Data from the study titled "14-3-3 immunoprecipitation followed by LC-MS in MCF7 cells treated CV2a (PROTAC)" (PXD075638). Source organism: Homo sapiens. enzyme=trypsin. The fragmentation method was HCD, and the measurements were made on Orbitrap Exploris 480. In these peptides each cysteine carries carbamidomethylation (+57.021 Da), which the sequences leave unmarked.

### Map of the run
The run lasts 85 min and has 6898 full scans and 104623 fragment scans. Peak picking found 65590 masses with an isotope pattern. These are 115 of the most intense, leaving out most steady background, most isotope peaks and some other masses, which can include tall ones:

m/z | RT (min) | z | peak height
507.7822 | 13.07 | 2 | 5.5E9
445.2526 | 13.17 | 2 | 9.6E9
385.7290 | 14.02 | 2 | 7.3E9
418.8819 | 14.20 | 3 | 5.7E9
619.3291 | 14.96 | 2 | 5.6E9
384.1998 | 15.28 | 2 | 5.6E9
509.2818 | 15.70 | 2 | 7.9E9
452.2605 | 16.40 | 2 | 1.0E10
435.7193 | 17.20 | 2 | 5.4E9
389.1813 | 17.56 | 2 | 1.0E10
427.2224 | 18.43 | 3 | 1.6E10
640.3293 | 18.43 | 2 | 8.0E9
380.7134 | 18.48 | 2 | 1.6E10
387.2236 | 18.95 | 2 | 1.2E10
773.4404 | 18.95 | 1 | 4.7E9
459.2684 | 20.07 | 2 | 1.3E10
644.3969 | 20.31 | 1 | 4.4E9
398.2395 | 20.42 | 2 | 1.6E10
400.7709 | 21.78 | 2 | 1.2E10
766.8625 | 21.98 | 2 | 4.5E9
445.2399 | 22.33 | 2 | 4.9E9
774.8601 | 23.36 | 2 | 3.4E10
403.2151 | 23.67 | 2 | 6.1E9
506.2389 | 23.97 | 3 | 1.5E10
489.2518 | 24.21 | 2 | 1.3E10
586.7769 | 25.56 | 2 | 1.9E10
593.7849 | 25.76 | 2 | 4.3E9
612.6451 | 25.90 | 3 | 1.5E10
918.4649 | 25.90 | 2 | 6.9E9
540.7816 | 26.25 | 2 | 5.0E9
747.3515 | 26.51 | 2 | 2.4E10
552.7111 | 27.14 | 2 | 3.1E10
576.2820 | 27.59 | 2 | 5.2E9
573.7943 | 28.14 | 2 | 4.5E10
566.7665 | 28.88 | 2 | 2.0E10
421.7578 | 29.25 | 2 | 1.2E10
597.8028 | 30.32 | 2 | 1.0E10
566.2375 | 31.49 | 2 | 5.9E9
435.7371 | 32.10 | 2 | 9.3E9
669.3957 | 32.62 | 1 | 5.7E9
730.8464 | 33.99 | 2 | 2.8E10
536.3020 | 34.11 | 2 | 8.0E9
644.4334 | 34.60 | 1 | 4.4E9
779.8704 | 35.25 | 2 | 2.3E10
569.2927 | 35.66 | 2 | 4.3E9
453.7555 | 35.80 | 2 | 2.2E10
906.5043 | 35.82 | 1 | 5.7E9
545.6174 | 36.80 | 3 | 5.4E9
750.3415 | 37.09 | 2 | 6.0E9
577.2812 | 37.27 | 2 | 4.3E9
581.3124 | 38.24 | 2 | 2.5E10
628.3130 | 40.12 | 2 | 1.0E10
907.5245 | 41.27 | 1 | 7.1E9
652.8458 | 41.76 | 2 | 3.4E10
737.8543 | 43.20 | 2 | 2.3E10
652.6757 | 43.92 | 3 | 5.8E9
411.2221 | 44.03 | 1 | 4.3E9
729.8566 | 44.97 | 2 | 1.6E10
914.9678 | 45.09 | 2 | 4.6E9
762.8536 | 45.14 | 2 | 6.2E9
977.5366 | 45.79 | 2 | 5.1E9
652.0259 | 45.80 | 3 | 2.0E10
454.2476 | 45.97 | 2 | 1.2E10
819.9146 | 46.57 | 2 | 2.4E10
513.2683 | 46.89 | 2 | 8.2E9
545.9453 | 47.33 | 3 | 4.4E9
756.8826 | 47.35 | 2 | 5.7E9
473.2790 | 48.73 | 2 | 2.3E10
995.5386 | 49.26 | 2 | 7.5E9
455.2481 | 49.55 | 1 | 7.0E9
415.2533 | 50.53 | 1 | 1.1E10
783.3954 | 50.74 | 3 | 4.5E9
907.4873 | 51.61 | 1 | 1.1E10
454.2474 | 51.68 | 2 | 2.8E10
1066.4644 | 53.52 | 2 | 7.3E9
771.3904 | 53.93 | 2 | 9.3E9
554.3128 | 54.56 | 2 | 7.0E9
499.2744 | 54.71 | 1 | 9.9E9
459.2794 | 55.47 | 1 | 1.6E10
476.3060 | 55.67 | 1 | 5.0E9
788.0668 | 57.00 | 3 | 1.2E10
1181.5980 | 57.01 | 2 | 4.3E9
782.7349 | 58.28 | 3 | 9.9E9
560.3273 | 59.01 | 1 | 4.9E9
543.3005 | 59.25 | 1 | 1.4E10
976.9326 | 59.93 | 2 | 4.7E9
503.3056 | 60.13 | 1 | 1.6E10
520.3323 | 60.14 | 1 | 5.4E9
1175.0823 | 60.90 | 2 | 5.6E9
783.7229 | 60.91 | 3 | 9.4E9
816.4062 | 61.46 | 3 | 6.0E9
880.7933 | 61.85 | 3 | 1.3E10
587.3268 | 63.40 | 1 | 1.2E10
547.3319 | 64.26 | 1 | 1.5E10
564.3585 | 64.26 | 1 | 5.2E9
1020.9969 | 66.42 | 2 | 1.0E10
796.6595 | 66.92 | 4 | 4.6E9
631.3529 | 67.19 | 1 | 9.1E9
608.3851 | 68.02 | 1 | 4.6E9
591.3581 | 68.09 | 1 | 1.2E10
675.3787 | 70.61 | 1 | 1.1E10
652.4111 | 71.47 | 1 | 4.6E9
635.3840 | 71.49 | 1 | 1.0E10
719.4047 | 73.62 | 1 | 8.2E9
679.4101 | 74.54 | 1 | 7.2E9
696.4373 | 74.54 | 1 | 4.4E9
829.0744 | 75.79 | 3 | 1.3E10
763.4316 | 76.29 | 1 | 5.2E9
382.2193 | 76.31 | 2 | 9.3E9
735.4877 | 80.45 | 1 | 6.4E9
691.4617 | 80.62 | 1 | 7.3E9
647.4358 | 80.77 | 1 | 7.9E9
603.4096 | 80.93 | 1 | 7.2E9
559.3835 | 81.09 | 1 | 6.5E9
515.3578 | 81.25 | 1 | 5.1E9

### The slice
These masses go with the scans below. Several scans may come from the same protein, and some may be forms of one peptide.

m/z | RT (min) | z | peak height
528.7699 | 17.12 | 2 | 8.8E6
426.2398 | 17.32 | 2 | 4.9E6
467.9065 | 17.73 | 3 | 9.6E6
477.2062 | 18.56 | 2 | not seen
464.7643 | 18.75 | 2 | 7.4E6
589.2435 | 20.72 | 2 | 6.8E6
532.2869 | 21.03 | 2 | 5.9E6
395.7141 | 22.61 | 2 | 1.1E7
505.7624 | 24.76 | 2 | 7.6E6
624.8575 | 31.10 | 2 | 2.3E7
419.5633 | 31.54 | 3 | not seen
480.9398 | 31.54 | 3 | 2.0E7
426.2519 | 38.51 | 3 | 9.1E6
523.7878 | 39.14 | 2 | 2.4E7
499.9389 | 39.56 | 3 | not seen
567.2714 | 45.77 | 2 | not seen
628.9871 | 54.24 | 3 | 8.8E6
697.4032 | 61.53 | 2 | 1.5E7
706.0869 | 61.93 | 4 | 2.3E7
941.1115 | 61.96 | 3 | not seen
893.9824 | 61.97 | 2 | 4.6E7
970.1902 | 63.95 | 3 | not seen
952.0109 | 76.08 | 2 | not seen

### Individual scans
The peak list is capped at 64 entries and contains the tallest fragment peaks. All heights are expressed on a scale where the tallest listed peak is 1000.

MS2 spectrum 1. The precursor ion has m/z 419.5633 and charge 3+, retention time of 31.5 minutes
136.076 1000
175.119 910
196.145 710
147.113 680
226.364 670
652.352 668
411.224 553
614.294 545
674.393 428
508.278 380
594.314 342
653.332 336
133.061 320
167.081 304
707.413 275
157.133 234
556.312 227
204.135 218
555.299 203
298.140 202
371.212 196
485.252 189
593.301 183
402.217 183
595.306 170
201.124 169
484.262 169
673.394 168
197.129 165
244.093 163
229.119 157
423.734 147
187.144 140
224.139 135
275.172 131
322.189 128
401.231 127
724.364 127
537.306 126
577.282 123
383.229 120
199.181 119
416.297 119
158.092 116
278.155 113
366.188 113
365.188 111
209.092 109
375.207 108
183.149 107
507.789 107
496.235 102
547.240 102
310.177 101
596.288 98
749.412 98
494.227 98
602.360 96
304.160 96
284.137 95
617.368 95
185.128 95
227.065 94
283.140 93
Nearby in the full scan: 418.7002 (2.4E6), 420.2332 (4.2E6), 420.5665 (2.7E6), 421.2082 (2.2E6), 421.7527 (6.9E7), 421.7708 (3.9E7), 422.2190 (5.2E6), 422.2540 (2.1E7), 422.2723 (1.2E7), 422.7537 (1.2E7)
What it could be: {"PEALPPPATAHR": 0.99}
From: Rho guanine nucleotide exchange factor 17 (ARHGEF17, Q96PE2)
Identified fragments:
  175.119 y1
  484.262 y4
  555.299 y5
  278.155 y5^2
  652.352 y6
  749.412 y7
  375.207 y7^2
  423.734 y8^2
  298.140 b3
  411.224 b4
  508.278 b5
  158.092 y1-17
  366.188 y3-17
  209.092 b2-18
  383.229 a4

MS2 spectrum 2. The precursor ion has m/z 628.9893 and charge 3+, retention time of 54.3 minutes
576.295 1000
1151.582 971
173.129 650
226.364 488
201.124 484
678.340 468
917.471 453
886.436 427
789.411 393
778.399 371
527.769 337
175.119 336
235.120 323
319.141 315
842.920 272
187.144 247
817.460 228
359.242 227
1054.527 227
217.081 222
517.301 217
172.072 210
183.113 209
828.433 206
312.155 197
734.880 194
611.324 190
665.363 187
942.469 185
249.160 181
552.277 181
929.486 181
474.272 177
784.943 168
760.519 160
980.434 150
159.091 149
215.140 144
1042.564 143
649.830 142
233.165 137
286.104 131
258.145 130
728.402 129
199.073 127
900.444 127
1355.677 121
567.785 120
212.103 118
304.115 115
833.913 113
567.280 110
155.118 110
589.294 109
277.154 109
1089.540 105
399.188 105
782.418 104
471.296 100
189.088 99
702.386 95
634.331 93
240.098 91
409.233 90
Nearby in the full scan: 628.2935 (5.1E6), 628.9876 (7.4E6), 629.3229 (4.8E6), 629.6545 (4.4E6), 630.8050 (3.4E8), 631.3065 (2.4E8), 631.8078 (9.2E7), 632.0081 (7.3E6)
What it could be: {"LSESLGFPHQSLDDALR": 0.99}
From: Rho guanine nucleotide exchange factor 17 (ARHGEF17, Q96PE2)
Identified fragments:
  175.119 y1
  359.242 y3
  474.272 y4
  589.294 y5
  702.386 y6
  789.411 y7
  917.471 y8
  1054.527 y9
  527.769 y9^2
  1151.582 y10
  576.295 y10^2
  649.830 y11^2
  1355.677 y12
  678.340 y12^2
  734.880 y13^2
  778.399 y14^2
  842.920 y15^2
  886.436 y16^2
  201.124 b2
  900.444 y8-17
  567.785 y10-17^2
  833.913 y15-18^2
  183.113 b2-18
  312.155 b3-18
  399.188 b4-18
  173.129 a2
  189.088 internal-SE-28
  199.073 internal-SE-18
  217.081 internal-SE
  235.120 internal-PH
  258.145 internal-SLG
  286.104 internal-SES-18
  304.115 internal-SES

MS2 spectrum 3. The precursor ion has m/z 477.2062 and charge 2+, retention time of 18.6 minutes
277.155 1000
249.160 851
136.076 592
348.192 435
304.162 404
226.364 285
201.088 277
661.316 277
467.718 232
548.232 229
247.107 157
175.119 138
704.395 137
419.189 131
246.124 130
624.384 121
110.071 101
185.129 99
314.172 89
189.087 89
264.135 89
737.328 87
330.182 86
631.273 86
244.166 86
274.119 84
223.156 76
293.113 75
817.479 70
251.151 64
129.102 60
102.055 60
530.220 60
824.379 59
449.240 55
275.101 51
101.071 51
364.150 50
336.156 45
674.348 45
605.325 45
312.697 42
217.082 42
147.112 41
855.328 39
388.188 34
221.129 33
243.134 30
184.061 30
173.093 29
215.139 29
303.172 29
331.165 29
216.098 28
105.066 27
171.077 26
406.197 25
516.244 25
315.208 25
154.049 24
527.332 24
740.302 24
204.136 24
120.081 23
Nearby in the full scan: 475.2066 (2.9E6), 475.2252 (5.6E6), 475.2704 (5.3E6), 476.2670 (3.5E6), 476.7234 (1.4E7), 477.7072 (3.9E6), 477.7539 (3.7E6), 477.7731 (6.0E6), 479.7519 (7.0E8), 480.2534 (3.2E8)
What it could be: {"SEDCFAPK": 0.90}
From: Zinc finger protein 40 (HIVEP1, P15822)
Identified fragments:
  147.112 y1
  244.166 y2
  737.328 y6
  217.082 b2
  129.102 y1-18
  189.087 a2
  102.055 immonium E
  120.081 immonium F
Likely interfering peptide: QYLEDER, charge 2, m/z 476.72; its peaks: y1 175.119, y2 304.162, y3 419.189, y4 548.232, y5 661.316, y6 824.379

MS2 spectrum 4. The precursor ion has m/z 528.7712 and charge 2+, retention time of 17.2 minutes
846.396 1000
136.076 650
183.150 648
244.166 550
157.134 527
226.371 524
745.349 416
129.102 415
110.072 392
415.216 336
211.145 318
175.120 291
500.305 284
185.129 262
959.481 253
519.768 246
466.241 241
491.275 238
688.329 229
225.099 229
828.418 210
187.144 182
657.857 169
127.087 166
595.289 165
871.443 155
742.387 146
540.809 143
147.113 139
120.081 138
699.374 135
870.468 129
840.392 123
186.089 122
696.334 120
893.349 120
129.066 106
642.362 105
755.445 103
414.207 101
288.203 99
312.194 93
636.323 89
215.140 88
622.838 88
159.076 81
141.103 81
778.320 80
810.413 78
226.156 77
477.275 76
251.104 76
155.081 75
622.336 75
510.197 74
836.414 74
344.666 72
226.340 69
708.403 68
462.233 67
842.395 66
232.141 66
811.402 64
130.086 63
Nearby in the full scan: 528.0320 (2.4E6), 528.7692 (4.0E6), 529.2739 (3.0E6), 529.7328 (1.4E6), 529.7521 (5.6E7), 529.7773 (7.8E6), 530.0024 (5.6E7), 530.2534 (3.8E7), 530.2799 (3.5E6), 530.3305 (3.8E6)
What it could be: {"PLTGPETEGR": 0.99}
From: Rho guanine nucleotide exchange factor 17 (ARHGEF17, Q96PE2)
Identified fragments:
  175.120 y1
  232.141 y2
  462.233 y4
  688.329 y6
  344.666 y6^2
  745.349 y7
  846.396 y8
  959.481 y9
  211.145 b2
  312.194 b3
  183.150 a2
  519.768 precursor-18^2

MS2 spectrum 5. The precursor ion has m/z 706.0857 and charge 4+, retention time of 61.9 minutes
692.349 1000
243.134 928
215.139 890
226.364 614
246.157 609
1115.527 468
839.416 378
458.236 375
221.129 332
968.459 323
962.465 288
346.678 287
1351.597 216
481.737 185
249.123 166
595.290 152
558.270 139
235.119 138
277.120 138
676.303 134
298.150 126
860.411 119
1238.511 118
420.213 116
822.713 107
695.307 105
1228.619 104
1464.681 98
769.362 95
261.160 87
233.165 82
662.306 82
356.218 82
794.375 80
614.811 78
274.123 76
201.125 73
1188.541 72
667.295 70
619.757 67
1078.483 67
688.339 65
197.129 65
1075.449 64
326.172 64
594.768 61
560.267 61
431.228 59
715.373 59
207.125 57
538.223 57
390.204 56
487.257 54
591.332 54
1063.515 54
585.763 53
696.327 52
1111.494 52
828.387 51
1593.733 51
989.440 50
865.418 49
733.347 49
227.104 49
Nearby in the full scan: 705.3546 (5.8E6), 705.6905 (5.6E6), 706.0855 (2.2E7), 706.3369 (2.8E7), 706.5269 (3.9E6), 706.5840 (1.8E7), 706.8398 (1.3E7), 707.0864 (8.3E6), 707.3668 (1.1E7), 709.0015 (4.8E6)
What it could be: {"LELCATRPEGTDSYIFEFPHPDAR": 0.99}
From: Rho guanine nucleotide exchange factor 17 (ARHGEF17, Q96PE2)
Identified fragments:
  246.157 y2
  458.236 y4
  595.290 y5
  298.150 y5^2
  692.349 y6
  346.678 y6^2
  839.416 y7
  420.213 y7^2
  968.459 y8
  1115.527 y9
  558.270 y9^2
  989.440 y17^2
  769.362 y20^3
  822.713 y21^3
  860.411 y22^3
  243.134 b2
  356.218 b3
  688.339 b6
  1228.619 b11
  614.811 b11^2
  1593.733 b14
  215.139 a2
  207.125 internal-PH-28
  227.104 internal-PE
  233.165 internal-IF-28
  235.119 internal-PH
  249.123 internal-FE-28
  261.160 internal-IF
  274.123 internal-LC
  277.120 internal-FE
  390.204 internal-IFE

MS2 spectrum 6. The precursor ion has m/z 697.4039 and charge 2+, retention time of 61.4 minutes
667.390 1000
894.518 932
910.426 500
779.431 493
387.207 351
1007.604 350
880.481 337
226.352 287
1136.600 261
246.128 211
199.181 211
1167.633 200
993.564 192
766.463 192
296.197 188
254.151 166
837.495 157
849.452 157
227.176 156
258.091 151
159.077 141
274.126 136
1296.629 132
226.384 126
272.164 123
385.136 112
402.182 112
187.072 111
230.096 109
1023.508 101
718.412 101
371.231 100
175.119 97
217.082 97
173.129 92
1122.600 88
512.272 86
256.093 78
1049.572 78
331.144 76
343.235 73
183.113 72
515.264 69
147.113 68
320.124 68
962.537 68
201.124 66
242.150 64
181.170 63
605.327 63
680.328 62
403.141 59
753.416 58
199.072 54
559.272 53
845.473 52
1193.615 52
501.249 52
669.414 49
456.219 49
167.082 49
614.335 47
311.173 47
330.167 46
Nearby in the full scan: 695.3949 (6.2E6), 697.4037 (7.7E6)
What it could be: {"ILCIGAVPGLQPR": 0.99}
From: Rho guanine nucleotide exchange factor 17 (ARHGEF17, Q96PE2)
Identified fragments:
  175.119 y1
  667.390 y6
  766.463 y7
  837.495 y8
  894.518 y9
  1007.604 y10
  1167.633 y11
  227.176 b2
  387.207 b3
  199.181 a2
  242.150 internal-IGA
  254.151 internal-VPG
  331.144 internal-CIG
  402.182 internal-CIGA

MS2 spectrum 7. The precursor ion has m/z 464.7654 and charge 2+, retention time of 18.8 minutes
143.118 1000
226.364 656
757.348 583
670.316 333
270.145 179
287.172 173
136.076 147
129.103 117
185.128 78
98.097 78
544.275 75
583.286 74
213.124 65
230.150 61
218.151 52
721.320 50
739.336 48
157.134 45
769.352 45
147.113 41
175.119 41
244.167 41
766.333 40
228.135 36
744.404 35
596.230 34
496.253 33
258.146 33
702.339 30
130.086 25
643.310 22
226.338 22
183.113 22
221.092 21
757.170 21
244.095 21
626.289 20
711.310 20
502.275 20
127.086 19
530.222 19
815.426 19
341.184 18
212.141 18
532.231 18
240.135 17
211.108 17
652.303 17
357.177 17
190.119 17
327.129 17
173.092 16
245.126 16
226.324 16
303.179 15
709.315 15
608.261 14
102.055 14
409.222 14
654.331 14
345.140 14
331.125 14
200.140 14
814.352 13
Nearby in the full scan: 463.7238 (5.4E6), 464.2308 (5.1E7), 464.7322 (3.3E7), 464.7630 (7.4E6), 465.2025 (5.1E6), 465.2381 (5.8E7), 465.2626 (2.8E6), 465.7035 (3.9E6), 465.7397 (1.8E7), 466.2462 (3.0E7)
What it could be: {"LAELAQQR": 0.75, "KTESHKAK": 0.10}
From: Long-chain fatty acid transport protein 3 (SLC27A3, Q5K4L6), if the peptide is right
Identified fragments for the first candidate:
  175.119 y1
  303.179 y2
  502.275 y4
  744.404 y6
  815.426 y7
  185.128 b2
  157.134 a2
  102.055 immonium E

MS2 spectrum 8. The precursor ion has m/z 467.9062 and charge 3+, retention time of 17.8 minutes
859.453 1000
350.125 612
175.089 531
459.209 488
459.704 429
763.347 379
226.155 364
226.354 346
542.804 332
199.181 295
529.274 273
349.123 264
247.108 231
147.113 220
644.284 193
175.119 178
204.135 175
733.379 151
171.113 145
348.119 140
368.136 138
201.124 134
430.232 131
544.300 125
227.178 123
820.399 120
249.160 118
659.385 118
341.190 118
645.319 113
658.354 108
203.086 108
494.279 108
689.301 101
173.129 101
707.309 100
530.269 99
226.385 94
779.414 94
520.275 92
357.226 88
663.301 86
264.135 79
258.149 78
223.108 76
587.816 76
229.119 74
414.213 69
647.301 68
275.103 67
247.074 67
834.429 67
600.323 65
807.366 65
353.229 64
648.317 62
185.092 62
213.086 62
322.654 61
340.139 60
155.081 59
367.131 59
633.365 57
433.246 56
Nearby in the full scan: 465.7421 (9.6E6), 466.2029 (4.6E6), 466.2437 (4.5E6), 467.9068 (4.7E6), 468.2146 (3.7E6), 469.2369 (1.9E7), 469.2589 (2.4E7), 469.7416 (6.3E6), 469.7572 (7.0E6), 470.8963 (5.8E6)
What it could be: {"AMDPKPELSSAQK": 0.99}
From: Zinc finger protein 40 (HIVEP1, P15822)
Identified fragments:
  147.113 y1
  433.246 y4
  520.275 y5
  633.365 y6
  859.453 y8
  430.232 y8^2
  494.279 y9^2
  542.804 y10^2
  600.323 y11^2
  203.086 b2
  258.149 y2-17
  175.089 a2

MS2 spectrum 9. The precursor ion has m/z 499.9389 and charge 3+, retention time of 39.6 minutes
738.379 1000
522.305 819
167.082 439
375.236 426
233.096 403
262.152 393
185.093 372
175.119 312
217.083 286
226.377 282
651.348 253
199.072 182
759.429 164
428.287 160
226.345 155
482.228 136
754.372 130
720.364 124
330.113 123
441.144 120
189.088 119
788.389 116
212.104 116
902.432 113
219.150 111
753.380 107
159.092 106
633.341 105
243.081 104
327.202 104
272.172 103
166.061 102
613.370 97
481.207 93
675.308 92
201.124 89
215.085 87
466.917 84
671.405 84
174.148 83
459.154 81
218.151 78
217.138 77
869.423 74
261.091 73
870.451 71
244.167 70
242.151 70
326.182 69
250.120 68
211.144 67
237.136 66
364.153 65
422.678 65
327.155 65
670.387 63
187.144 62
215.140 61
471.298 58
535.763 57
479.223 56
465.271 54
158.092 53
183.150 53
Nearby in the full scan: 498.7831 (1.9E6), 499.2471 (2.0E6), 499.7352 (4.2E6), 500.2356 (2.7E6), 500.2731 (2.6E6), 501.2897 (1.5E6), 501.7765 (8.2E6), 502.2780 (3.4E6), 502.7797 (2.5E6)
What it could be: {"VHCFHYLIPLAK": 0.90}
From: Exocyst complex component 4 (EXOC4, Q96A65)
Identified fragments:
  218.151 y2
  428.287 y4
  466.917 y11^3
  237.136 b2
  422.678 b6^2
  479.223 b7^2
  535.763 b8^2
  201.124 y2-17
Likely interfering peptide: EMSEFLSR, charge 2, m/z 499.73; its peaks: y1 175.119, b2 261.091, y2 262.152, y3 375.236, y4 522.305, y5 651.348, y6 738.379, y7 869.423

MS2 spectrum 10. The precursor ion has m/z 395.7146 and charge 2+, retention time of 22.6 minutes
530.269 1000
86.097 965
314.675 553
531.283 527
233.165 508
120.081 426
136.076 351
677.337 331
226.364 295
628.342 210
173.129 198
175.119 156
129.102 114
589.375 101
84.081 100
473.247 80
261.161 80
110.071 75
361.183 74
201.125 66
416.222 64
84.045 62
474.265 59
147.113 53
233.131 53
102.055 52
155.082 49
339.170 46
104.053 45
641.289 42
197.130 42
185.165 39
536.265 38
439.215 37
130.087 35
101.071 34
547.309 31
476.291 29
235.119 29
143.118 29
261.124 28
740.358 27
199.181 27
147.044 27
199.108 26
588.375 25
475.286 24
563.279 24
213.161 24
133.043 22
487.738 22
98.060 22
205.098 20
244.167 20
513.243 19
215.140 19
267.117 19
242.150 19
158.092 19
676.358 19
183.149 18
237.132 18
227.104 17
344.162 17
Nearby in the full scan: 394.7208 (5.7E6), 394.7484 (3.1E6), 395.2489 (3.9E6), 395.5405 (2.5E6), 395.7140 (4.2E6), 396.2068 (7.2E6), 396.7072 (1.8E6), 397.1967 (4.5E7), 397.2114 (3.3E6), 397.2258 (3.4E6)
What it could be: {"LFGGPGSR": 0.99}
From: Rho guanine nucleotide exchange factor 17 (ARHGEF17, Q96PE2)
Identified fragments:
  175.119 y1
  416.222 y4
  473.247 y5
  530.269 y6
  677.337 y7
  339.170 y7^2
  261.161 b2
  158.092 y1-17
  513.243 y6-17
  233.165 a2
  155.082 internal-GP
  205.098 internal-FG
  86.097 immonium L/I
  120.081 immonium F

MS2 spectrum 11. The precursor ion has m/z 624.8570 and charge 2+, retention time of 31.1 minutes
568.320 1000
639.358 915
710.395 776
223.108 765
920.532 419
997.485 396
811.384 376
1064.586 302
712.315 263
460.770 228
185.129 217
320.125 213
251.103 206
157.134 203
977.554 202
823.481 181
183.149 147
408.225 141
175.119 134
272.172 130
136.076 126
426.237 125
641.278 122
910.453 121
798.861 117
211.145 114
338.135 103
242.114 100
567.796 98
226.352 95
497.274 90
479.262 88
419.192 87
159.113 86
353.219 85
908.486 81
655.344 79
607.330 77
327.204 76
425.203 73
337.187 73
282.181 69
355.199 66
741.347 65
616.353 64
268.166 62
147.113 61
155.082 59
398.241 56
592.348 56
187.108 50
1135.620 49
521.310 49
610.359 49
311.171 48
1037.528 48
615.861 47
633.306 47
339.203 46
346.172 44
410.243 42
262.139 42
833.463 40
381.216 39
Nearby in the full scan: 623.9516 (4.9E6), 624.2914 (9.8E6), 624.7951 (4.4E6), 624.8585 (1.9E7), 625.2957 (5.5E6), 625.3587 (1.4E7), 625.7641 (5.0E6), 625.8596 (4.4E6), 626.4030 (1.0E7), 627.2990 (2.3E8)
What it could be: {"LASGPLAAPAQPR": 0.99}
From: Rho guanine nucleotide exchange factor 17 (ARHGEF17, Q96PE2)
Identified fragments:
  175.119 y1
  272.172 y2
  568.320 y5
  639.358 y6
  710.395 y7
  823.481 y8
  920.532 y9
  460.770 y9^2
  1064.586 y11
  1135.620 y12
  185.129 b2
  426.237 b5
  610.359 b7
  311.171 b4-18
  408.225 b5-18
  521.310 b6-18
  592.348 b7-18
  157.134 a2
  398.241 a5
  155.082 internal-GP
  183.149 internal-PL-28
  211.145 internal-PL
  242.114 internal-SGP
  268.166 internal-GPL
  282.181 internal-PLA
  339.203 internal-GPLA
  353.219 internal-PLAA
  355.199 internal-SGPL

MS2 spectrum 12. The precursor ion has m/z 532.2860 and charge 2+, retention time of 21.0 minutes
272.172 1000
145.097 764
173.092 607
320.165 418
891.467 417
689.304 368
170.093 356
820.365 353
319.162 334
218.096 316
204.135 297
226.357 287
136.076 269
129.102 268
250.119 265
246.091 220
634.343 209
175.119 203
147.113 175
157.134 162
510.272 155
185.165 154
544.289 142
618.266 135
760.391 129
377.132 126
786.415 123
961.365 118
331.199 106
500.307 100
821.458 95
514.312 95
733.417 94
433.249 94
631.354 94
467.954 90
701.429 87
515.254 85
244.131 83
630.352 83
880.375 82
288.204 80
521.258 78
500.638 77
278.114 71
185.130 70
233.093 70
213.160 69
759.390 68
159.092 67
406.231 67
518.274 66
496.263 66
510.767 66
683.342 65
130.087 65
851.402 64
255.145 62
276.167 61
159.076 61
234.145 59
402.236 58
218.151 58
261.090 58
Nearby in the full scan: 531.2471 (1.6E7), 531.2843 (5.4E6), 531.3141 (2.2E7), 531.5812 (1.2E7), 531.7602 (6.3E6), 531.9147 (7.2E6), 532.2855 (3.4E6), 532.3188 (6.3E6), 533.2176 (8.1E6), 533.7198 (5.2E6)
What it could be: {"TAASVIDTASK": 0.99}
From: Rho guanine nucleotide exchange factor 17 (ARHGEF17, Q96PE2)
Identified fragments:
  147.113 y1
  234.145 y2
  406.231 y4
  521.258 y5
  634.343 y6
  733.417 y7
  173.092 b2
  244.131 b3
  759.390 b8
  129.102 y1-18
  130.087 y1-17
  145.097 a2

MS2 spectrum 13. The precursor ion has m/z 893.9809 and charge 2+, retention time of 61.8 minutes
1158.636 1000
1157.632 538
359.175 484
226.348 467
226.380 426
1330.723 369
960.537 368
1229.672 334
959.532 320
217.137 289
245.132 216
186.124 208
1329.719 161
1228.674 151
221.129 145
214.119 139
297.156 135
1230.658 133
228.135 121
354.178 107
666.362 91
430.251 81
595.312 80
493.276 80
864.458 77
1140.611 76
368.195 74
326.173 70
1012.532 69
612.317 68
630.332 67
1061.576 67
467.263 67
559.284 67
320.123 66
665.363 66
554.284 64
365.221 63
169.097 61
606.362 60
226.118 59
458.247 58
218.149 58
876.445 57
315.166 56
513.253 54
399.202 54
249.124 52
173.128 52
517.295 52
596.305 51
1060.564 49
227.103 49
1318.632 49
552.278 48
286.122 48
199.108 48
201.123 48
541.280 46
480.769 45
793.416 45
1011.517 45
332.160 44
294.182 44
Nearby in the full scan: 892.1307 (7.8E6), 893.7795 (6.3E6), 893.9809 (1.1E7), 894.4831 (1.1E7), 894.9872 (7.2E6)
What it could be: {"MLNVTAPTPQQLQAFK": 0.99}
From: Serine/threonine-protein kinase B-raf (BRAF, P15056)
Identified fragments:
  294.182 y2
  365.221 y3
  493.276 y4
  606.362 y5
  959.532 y8
  1157.632 y10
  1228.674 y11
  1329.719 y12
  665.363 y12^2
  245.132 b2
  359.175 b3
  458.247 b4
  630.332 b6
  1140.611 y10-17
  541.280 b5-18
  612.317 b6-18
  217.137 a2
  430.251 a4
  297.156 internal-NVT-18
  315.166 internal-NVT
  354.178 internal-PQQ
  467.263 internal-PQQL
  552.278 internal-PTPQQ
  666.362 internal-PQQLQA
  960.537 y8+i

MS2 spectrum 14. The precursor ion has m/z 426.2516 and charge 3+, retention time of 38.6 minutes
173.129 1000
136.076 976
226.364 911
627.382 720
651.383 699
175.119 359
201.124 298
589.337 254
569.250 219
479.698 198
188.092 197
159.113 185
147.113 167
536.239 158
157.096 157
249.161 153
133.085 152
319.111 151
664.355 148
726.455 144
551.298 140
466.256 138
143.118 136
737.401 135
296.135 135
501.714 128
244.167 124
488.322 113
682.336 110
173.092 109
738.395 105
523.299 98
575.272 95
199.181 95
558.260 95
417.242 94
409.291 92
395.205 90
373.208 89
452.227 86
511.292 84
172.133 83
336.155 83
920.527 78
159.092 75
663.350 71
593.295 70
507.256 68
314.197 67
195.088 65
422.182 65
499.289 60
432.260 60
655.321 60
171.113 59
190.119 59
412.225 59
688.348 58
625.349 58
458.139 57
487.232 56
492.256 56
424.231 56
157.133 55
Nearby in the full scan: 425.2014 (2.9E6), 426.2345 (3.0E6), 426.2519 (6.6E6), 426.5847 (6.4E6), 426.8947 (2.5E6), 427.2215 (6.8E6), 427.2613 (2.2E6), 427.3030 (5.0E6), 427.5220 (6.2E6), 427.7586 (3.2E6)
What it could be: {"VGVTGHVPLLER": 0.99}
From: Zinc finger protein 40 (HIVEP1, P15822)
Identified fragments:
  175.119 y1
  417.242 y3
  627.382 y5
  314.197 y5^2
  726.455 y6
  432.260 y7^2
  920.527 y8
  511.292 y9^2
  589.337 y11^2
  157.096 b2
  551.298 b6
  523.299 a6

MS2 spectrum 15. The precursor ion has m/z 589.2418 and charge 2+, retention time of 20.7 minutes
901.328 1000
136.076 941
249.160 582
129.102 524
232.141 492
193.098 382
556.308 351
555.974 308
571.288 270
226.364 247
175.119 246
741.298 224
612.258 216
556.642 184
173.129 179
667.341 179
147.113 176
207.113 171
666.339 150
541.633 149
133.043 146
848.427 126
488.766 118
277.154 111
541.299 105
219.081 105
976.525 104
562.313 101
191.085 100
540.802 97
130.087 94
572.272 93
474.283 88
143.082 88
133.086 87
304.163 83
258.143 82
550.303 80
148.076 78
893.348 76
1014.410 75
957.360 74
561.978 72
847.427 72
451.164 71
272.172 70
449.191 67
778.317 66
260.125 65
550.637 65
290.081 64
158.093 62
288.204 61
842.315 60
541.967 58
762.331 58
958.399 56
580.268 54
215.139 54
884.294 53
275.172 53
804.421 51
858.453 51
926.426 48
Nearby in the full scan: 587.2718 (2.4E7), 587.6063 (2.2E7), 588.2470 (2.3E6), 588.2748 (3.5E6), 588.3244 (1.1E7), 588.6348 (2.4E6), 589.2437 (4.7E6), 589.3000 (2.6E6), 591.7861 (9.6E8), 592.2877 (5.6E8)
What it could be: {"YICEYCNR": 0.99}
From: Zinc finger protein 40 (HIVEP1, P15822)
Identified fragments:
  175.119 y1
  449.191 y3
  612.258 y4
  741.298 y5
  901.328 y6
  451.164 y6^2
  1014.410 y7
  277.154 b2
  158.093 y1-17
  884.294 y6-17
  249.160 a2
  133.043 immonium C(cam)
  136.076 immonium Y

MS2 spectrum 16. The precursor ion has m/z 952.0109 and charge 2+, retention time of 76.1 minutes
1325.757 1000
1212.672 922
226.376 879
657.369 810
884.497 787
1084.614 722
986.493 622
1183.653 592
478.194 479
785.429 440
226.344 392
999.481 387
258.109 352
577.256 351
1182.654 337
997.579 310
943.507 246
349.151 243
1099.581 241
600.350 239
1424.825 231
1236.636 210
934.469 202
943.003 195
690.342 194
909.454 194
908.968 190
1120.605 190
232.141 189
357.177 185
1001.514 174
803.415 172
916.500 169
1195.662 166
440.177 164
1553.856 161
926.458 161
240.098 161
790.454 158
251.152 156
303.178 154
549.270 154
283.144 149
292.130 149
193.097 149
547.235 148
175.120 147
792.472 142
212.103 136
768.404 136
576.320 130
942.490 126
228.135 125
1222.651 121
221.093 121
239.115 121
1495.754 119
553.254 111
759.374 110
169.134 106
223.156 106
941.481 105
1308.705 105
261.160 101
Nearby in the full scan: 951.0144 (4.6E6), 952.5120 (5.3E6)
What it could be: {"GYQEVIQSIVQGPGTLGR as its M+1 isotope": 0.99}
From: Rho guanine nucleotide exchange factor 17 (ARHGEF17, Q96PE2)
Identified fragments:
  175.120 y1
  232.141 y2
  600.350 y6
  657.369 y7
  785.429 y8
  884.497 y9
  997.579 y10
  1084.614 y11
  1212.672 y12
  1325.757 y13
  1424.825 y14
  1553.856 y15
  221.093 b2
  349.151 b3
  478.194 b4
  690.342 b6
  768.404 y8-17
  1099.581 b10-18
  193.097 a2
  943.003 precursor-17^2
  212.103 internal-GPG
  228.135 internal-VQ
  240.098 internal-QE-18
  258.109 internal-QE
  292.130 internal-YQ
  357.177 internal-QEV
  943.507 precursor-17^2+i

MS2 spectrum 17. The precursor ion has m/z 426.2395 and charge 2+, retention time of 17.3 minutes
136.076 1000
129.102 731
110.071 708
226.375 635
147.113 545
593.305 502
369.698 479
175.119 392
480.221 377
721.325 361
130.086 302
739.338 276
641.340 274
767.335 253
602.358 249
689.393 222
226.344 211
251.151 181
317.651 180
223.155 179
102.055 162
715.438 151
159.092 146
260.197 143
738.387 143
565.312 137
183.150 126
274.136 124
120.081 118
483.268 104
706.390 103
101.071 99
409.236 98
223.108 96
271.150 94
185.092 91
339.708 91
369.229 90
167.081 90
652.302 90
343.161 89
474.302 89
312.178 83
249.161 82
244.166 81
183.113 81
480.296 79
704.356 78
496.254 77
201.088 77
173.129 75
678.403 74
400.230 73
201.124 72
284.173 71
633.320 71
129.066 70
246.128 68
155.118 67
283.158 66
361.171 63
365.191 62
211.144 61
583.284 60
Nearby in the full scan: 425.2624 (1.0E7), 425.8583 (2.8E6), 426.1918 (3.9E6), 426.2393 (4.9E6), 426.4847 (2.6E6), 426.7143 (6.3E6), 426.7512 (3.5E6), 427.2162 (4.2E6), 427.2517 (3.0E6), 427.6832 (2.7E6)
What it could be: {"LPEISHR": 0.40, "LPSLEHR": 0.20}
Identified fragments for the first candidate:
  175.119 y1
  312.178 y2
  641.340 y5
  738.387 y6
  369.698 y6^2
  211.144 b2
  183.150 a2
  102.055 immonium E
  110.071 immonium H

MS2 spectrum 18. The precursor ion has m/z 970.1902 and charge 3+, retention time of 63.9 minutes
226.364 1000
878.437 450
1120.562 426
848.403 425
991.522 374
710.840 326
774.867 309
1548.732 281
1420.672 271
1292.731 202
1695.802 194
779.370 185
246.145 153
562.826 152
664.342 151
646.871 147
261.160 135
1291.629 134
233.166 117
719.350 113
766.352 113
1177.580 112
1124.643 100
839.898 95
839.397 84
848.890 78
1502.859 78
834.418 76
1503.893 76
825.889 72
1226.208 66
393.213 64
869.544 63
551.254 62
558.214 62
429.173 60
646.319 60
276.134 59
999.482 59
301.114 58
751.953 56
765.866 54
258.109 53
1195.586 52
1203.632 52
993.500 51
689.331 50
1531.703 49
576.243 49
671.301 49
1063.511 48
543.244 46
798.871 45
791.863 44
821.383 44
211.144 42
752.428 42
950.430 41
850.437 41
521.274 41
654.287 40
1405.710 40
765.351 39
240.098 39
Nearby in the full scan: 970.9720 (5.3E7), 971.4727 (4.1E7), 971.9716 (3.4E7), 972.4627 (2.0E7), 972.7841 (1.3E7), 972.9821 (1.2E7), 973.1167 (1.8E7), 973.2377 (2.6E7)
What it could be: {"DSPSAGGPVGQLEPIPIPAPASPGTRPTLK as its M+1 isotope": 0.55}
From: Rho guanine nucleotide exchange factor 17 (ARHGEF17, Q96PE2), if the peptide is right
Identified fragments:
  1124.643 y11
  562.826 y11^2
  1292.731 y13
  646.871 y13^2
  1502.859 y15
  1405.710 b15

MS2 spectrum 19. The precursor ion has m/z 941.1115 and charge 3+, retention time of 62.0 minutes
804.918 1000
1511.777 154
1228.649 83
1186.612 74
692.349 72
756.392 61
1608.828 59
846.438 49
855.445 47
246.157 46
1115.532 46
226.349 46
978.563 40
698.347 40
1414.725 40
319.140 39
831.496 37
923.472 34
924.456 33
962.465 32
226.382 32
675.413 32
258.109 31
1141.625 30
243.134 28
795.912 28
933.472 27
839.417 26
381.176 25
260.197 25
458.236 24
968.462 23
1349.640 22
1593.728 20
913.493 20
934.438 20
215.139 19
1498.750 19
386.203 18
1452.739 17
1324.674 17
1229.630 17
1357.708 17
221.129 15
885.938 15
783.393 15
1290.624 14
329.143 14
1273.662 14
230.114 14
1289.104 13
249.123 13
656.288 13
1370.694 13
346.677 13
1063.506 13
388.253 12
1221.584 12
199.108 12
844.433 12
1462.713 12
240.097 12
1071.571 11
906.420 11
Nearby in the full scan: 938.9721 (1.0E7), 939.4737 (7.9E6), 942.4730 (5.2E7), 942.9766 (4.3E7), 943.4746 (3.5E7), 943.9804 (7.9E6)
Same neutral mass as scan 5, at another charge and at about the same time. Shared peaks include scan 5's b14, y2, y4, y6, y6^2, y7, y8 and y9.
What it could be: {"LELCATRPEGTDSYIFEFPHPDAR": 0.90}
From: Rho guanine nucleotide exchange factor 17 (ARHGEF17, Q96PE2)
Identified fragments:
  246.157 y2
  458.236 y4
  692.349 y6
  346.677 y6^2
  839.417 y7
  968.462 y8
  1115.532 y9
  243.134 b2
  844.433 b7
  1593.728 b14
  923.472 b8-18
  924.456 b8-17
  215.139 a2

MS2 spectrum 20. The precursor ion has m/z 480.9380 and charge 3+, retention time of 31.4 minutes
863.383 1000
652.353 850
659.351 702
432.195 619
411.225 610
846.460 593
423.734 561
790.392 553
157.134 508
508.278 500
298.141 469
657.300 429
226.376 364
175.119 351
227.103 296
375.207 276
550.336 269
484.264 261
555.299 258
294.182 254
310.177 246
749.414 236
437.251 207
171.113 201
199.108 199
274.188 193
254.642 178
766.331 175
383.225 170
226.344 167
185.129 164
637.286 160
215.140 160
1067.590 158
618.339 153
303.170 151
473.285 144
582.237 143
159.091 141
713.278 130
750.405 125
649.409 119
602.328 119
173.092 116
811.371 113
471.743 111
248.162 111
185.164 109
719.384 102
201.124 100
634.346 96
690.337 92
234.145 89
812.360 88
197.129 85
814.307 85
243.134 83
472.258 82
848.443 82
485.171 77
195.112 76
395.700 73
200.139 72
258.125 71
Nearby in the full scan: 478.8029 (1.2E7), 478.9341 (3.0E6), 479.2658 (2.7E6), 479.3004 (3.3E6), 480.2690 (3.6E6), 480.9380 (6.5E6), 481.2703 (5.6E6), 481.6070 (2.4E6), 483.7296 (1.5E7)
Against scan 1, this peptide measures about 184.12 Da heavier. Recurring here: that scan's y1, y4, y5, y6, y7, y7^2 and y8^2.
What it could be: {"ALPEALPPPATAHR": 0.99}
From: Rho guanine nucleotide exchange factor 17 (ARHGEF17, Q96PE2)
Identified fragments:
  175.119 y1
  484.264 y4
  555.299 y5
  652.353 y6
  749.414 y7
  375.207 y7^2
  846.460 y8
  423.734 y8^2
  185.129 b2
  411.225 b4
  634.346 y6-18
  157.134 a2
  298.141 internal-PEA
  508.278 internal-PEALP

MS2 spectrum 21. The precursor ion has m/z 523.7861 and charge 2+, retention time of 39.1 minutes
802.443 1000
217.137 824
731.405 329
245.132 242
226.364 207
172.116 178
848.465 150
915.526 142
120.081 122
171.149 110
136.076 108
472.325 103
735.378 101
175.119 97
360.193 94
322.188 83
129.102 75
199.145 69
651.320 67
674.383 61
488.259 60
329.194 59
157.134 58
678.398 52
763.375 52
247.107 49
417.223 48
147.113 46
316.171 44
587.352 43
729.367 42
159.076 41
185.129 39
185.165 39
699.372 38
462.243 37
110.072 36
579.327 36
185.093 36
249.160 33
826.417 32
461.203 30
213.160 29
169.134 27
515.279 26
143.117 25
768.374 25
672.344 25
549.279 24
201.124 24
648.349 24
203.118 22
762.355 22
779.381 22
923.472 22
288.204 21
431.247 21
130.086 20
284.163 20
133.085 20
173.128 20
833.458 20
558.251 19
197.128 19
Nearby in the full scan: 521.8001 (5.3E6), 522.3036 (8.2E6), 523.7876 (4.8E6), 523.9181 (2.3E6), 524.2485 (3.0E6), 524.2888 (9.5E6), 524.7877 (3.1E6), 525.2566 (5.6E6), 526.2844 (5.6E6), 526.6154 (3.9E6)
What it could be: {"MLAGSDAIIR": 0.99}
From: Rho guanine nucleotide exchange factor 17 (ARHGEF17, Q96PE2)
Identified fragments:
  175.119 y1
  288.204 y2
  472.325 y4
  587.352 y5
  674.383 y6
  731.405 y7
  802.443 y8
  915.526 y9
  245.132 b2
  316.171 b3
  217.137 a2
  515.279 precursor-17^2
  157.134 internal-LA-28
  185.129 internal-LA
Likely interfering peptide: DAPFSEPPGPSGFHK, charge 3, m/z 523.92; its peaks: y1 147.113, y4 488.259, y6 672.344, y7 729.367, y8 826.417, y9 923.472

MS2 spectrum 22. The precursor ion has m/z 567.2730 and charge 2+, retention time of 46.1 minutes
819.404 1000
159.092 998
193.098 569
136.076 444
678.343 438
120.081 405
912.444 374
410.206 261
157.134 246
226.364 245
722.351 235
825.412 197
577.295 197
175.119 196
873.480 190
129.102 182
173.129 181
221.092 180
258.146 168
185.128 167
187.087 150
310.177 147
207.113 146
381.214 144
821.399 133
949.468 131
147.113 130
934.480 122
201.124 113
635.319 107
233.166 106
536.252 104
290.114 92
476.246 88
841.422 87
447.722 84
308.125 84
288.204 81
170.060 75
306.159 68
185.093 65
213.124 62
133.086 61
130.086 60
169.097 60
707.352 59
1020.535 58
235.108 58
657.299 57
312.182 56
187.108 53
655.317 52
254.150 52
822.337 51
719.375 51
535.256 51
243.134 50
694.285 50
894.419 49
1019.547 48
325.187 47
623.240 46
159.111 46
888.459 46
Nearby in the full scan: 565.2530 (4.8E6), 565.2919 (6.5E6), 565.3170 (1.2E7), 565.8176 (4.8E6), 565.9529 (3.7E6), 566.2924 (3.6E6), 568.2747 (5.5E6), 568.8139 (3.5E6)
What it could be: {"GAWPSVTEMR": 0.95}
From: Rho guanine nucleotide exchange factor 17 (ARHGEF17, Q96PE2)
Identified fragments:
  175.119 y1
  306.159 y2
  536.252 y4
  635.319 y5
  722.351 y6
  819.404 y7
  410.206 y7^2
  159.092 immonium W
Likely interfering peptide: GYSFTTTAER, charge 2, m/z 566.77; its peaks: b2 221.092, b3 308.125, y4 476.246, y5 577.295, y6 678.343, y7 825.412, y8 912.444

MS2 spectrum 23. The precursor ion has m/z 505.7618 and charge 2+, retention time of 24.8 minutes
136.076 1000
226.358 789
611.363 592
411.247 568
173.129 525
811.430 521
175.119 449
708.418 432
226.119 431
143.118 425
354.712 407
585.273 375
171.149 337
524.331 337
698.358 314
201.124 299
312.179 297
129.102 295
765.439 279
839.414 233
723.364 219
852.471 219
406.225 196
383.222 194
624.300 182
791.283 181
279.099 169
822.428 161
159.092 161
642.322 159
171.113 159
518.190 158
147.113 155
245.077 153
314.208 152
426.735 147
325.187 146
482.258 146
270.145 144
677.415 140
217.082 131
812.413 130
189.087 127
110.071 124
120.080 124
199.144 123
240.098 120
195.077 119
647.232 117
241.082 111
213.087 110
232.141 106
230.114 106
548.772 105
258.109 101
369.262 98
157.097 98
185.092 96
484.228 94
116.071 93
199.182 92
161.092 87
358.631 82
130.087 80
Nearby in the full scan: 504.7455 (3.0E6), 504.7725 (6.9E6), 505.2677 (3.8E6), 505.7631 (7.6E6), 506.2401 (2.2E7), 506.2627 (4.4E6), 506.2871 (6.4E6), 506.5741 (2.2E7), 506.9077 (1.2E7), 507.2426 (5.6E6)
What it could be: {"STVVEFSNK": 0.90}
From: Zinc finger protein 40 (HIVEP1, P15822)
Identified fragments:
  147.113 y1
  624.300 y5
  723.364 y6
  822.428 y7
  189.087 b2
  129.102 y1-18
  130.087 y1-17
  270.145 b3-18
  161.092 a2
  120.080 immonium F
Likely interfering peptide: QEYDESGPSIVHR, charge 3, m/z 506.24; its peaks: y1 175.119, b2 258.109, y2 312.179, y3 411.247, y4 524.331, y5 611.363, y6 708.418, y7 765.439, y8 852.471

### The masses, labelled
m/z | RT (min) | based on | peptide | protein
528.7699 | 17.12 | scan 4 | PLTGPETEGR | ARHGEF17
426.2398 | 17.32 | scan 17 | LPEISHR (only a guess) | -
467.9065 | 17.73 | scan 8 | AMDPKPELSSAQK | HIVEP1
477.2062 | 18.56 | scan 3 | SEDCFAPK | HIVEP1
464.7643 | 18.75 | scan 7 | LAELAQQR (uncertain) | SLC27A3, if the peptide is right
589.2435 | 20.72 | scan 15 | YICEYCNR | HIVEP1
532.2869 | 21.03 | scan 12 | TAASVIDTASK | ARHGEF17
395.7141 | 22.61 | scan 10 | LFGGPGSR | ARHGEF17
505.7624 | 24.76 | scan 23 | STVVEFSNK | HIVEP1
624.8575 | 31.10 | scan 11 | LASGPLAAPAQPR | ARHGEF17
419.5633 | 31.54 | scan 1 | PEALPPPATAHR | ARHGEF17
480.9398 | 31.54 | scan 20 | ALPEALPPPATAHR | ARHGEF17
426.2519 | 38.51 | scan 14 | VGVTGHVPLLER | HIVEP1
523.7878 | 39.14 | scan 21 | MLAGSDAIIR | ARHGEF17
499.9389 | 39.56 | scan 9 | VHCFHYLIPLAK | EXOC4
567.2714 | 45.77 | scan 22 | GAWPSVTEMR | ARHGEF17
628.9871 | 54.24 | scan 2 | LSESLGFPHQSLDDALR | ARHGEF17
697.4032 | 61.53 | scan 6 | ILCIGAVPGLQPR | ARHGEF17
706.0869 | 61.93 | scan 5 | LELCATRPEGTDSYIFEFPHPDAR | ARHGEF17
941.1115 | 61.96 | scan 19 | LELCATRPEGTDSYIFEFPHPDAR | ARHGEF17
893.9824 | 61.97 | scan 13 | MLNVTAPTPQQLQAFK | BRAF
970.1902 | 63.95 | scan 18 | DSPSAGGPVGQLEPIPIPAPASPGTRPTLK as its M+1 isotope (uncertain) | ARHGEF17, if the peptide is right
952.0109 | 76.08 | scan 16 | GYQEVIQSIVQGPGTLGR as its M+1 isotope | ARHGEF17

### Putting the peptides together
- Scans 1, 2, 4, 5, 6, 10, 11, 12, 16, 19, 20, 21 and 22: 12 peptides of Rho guanine nucleotide exchange factor 17 (ARHGEF17, Q96PE2). These scans cover residues 61-73, 121-130, 132-139, 187-196, 795-812, 888-901, 1336-1346, 1393-1409, 1436-1459, 1550-1562 and 1906-1915 of its 2063 residues. Scan 18 may belong here too.
- Scans 3, 8, 14, 15 and 23: 5 peptides of Zinc finger protein 40 (HIVEP1, P15822). These scans cover residues 406-413, 580-592, 1413-1424, 1552-1559 and 2033-2041 of its 2718 residues.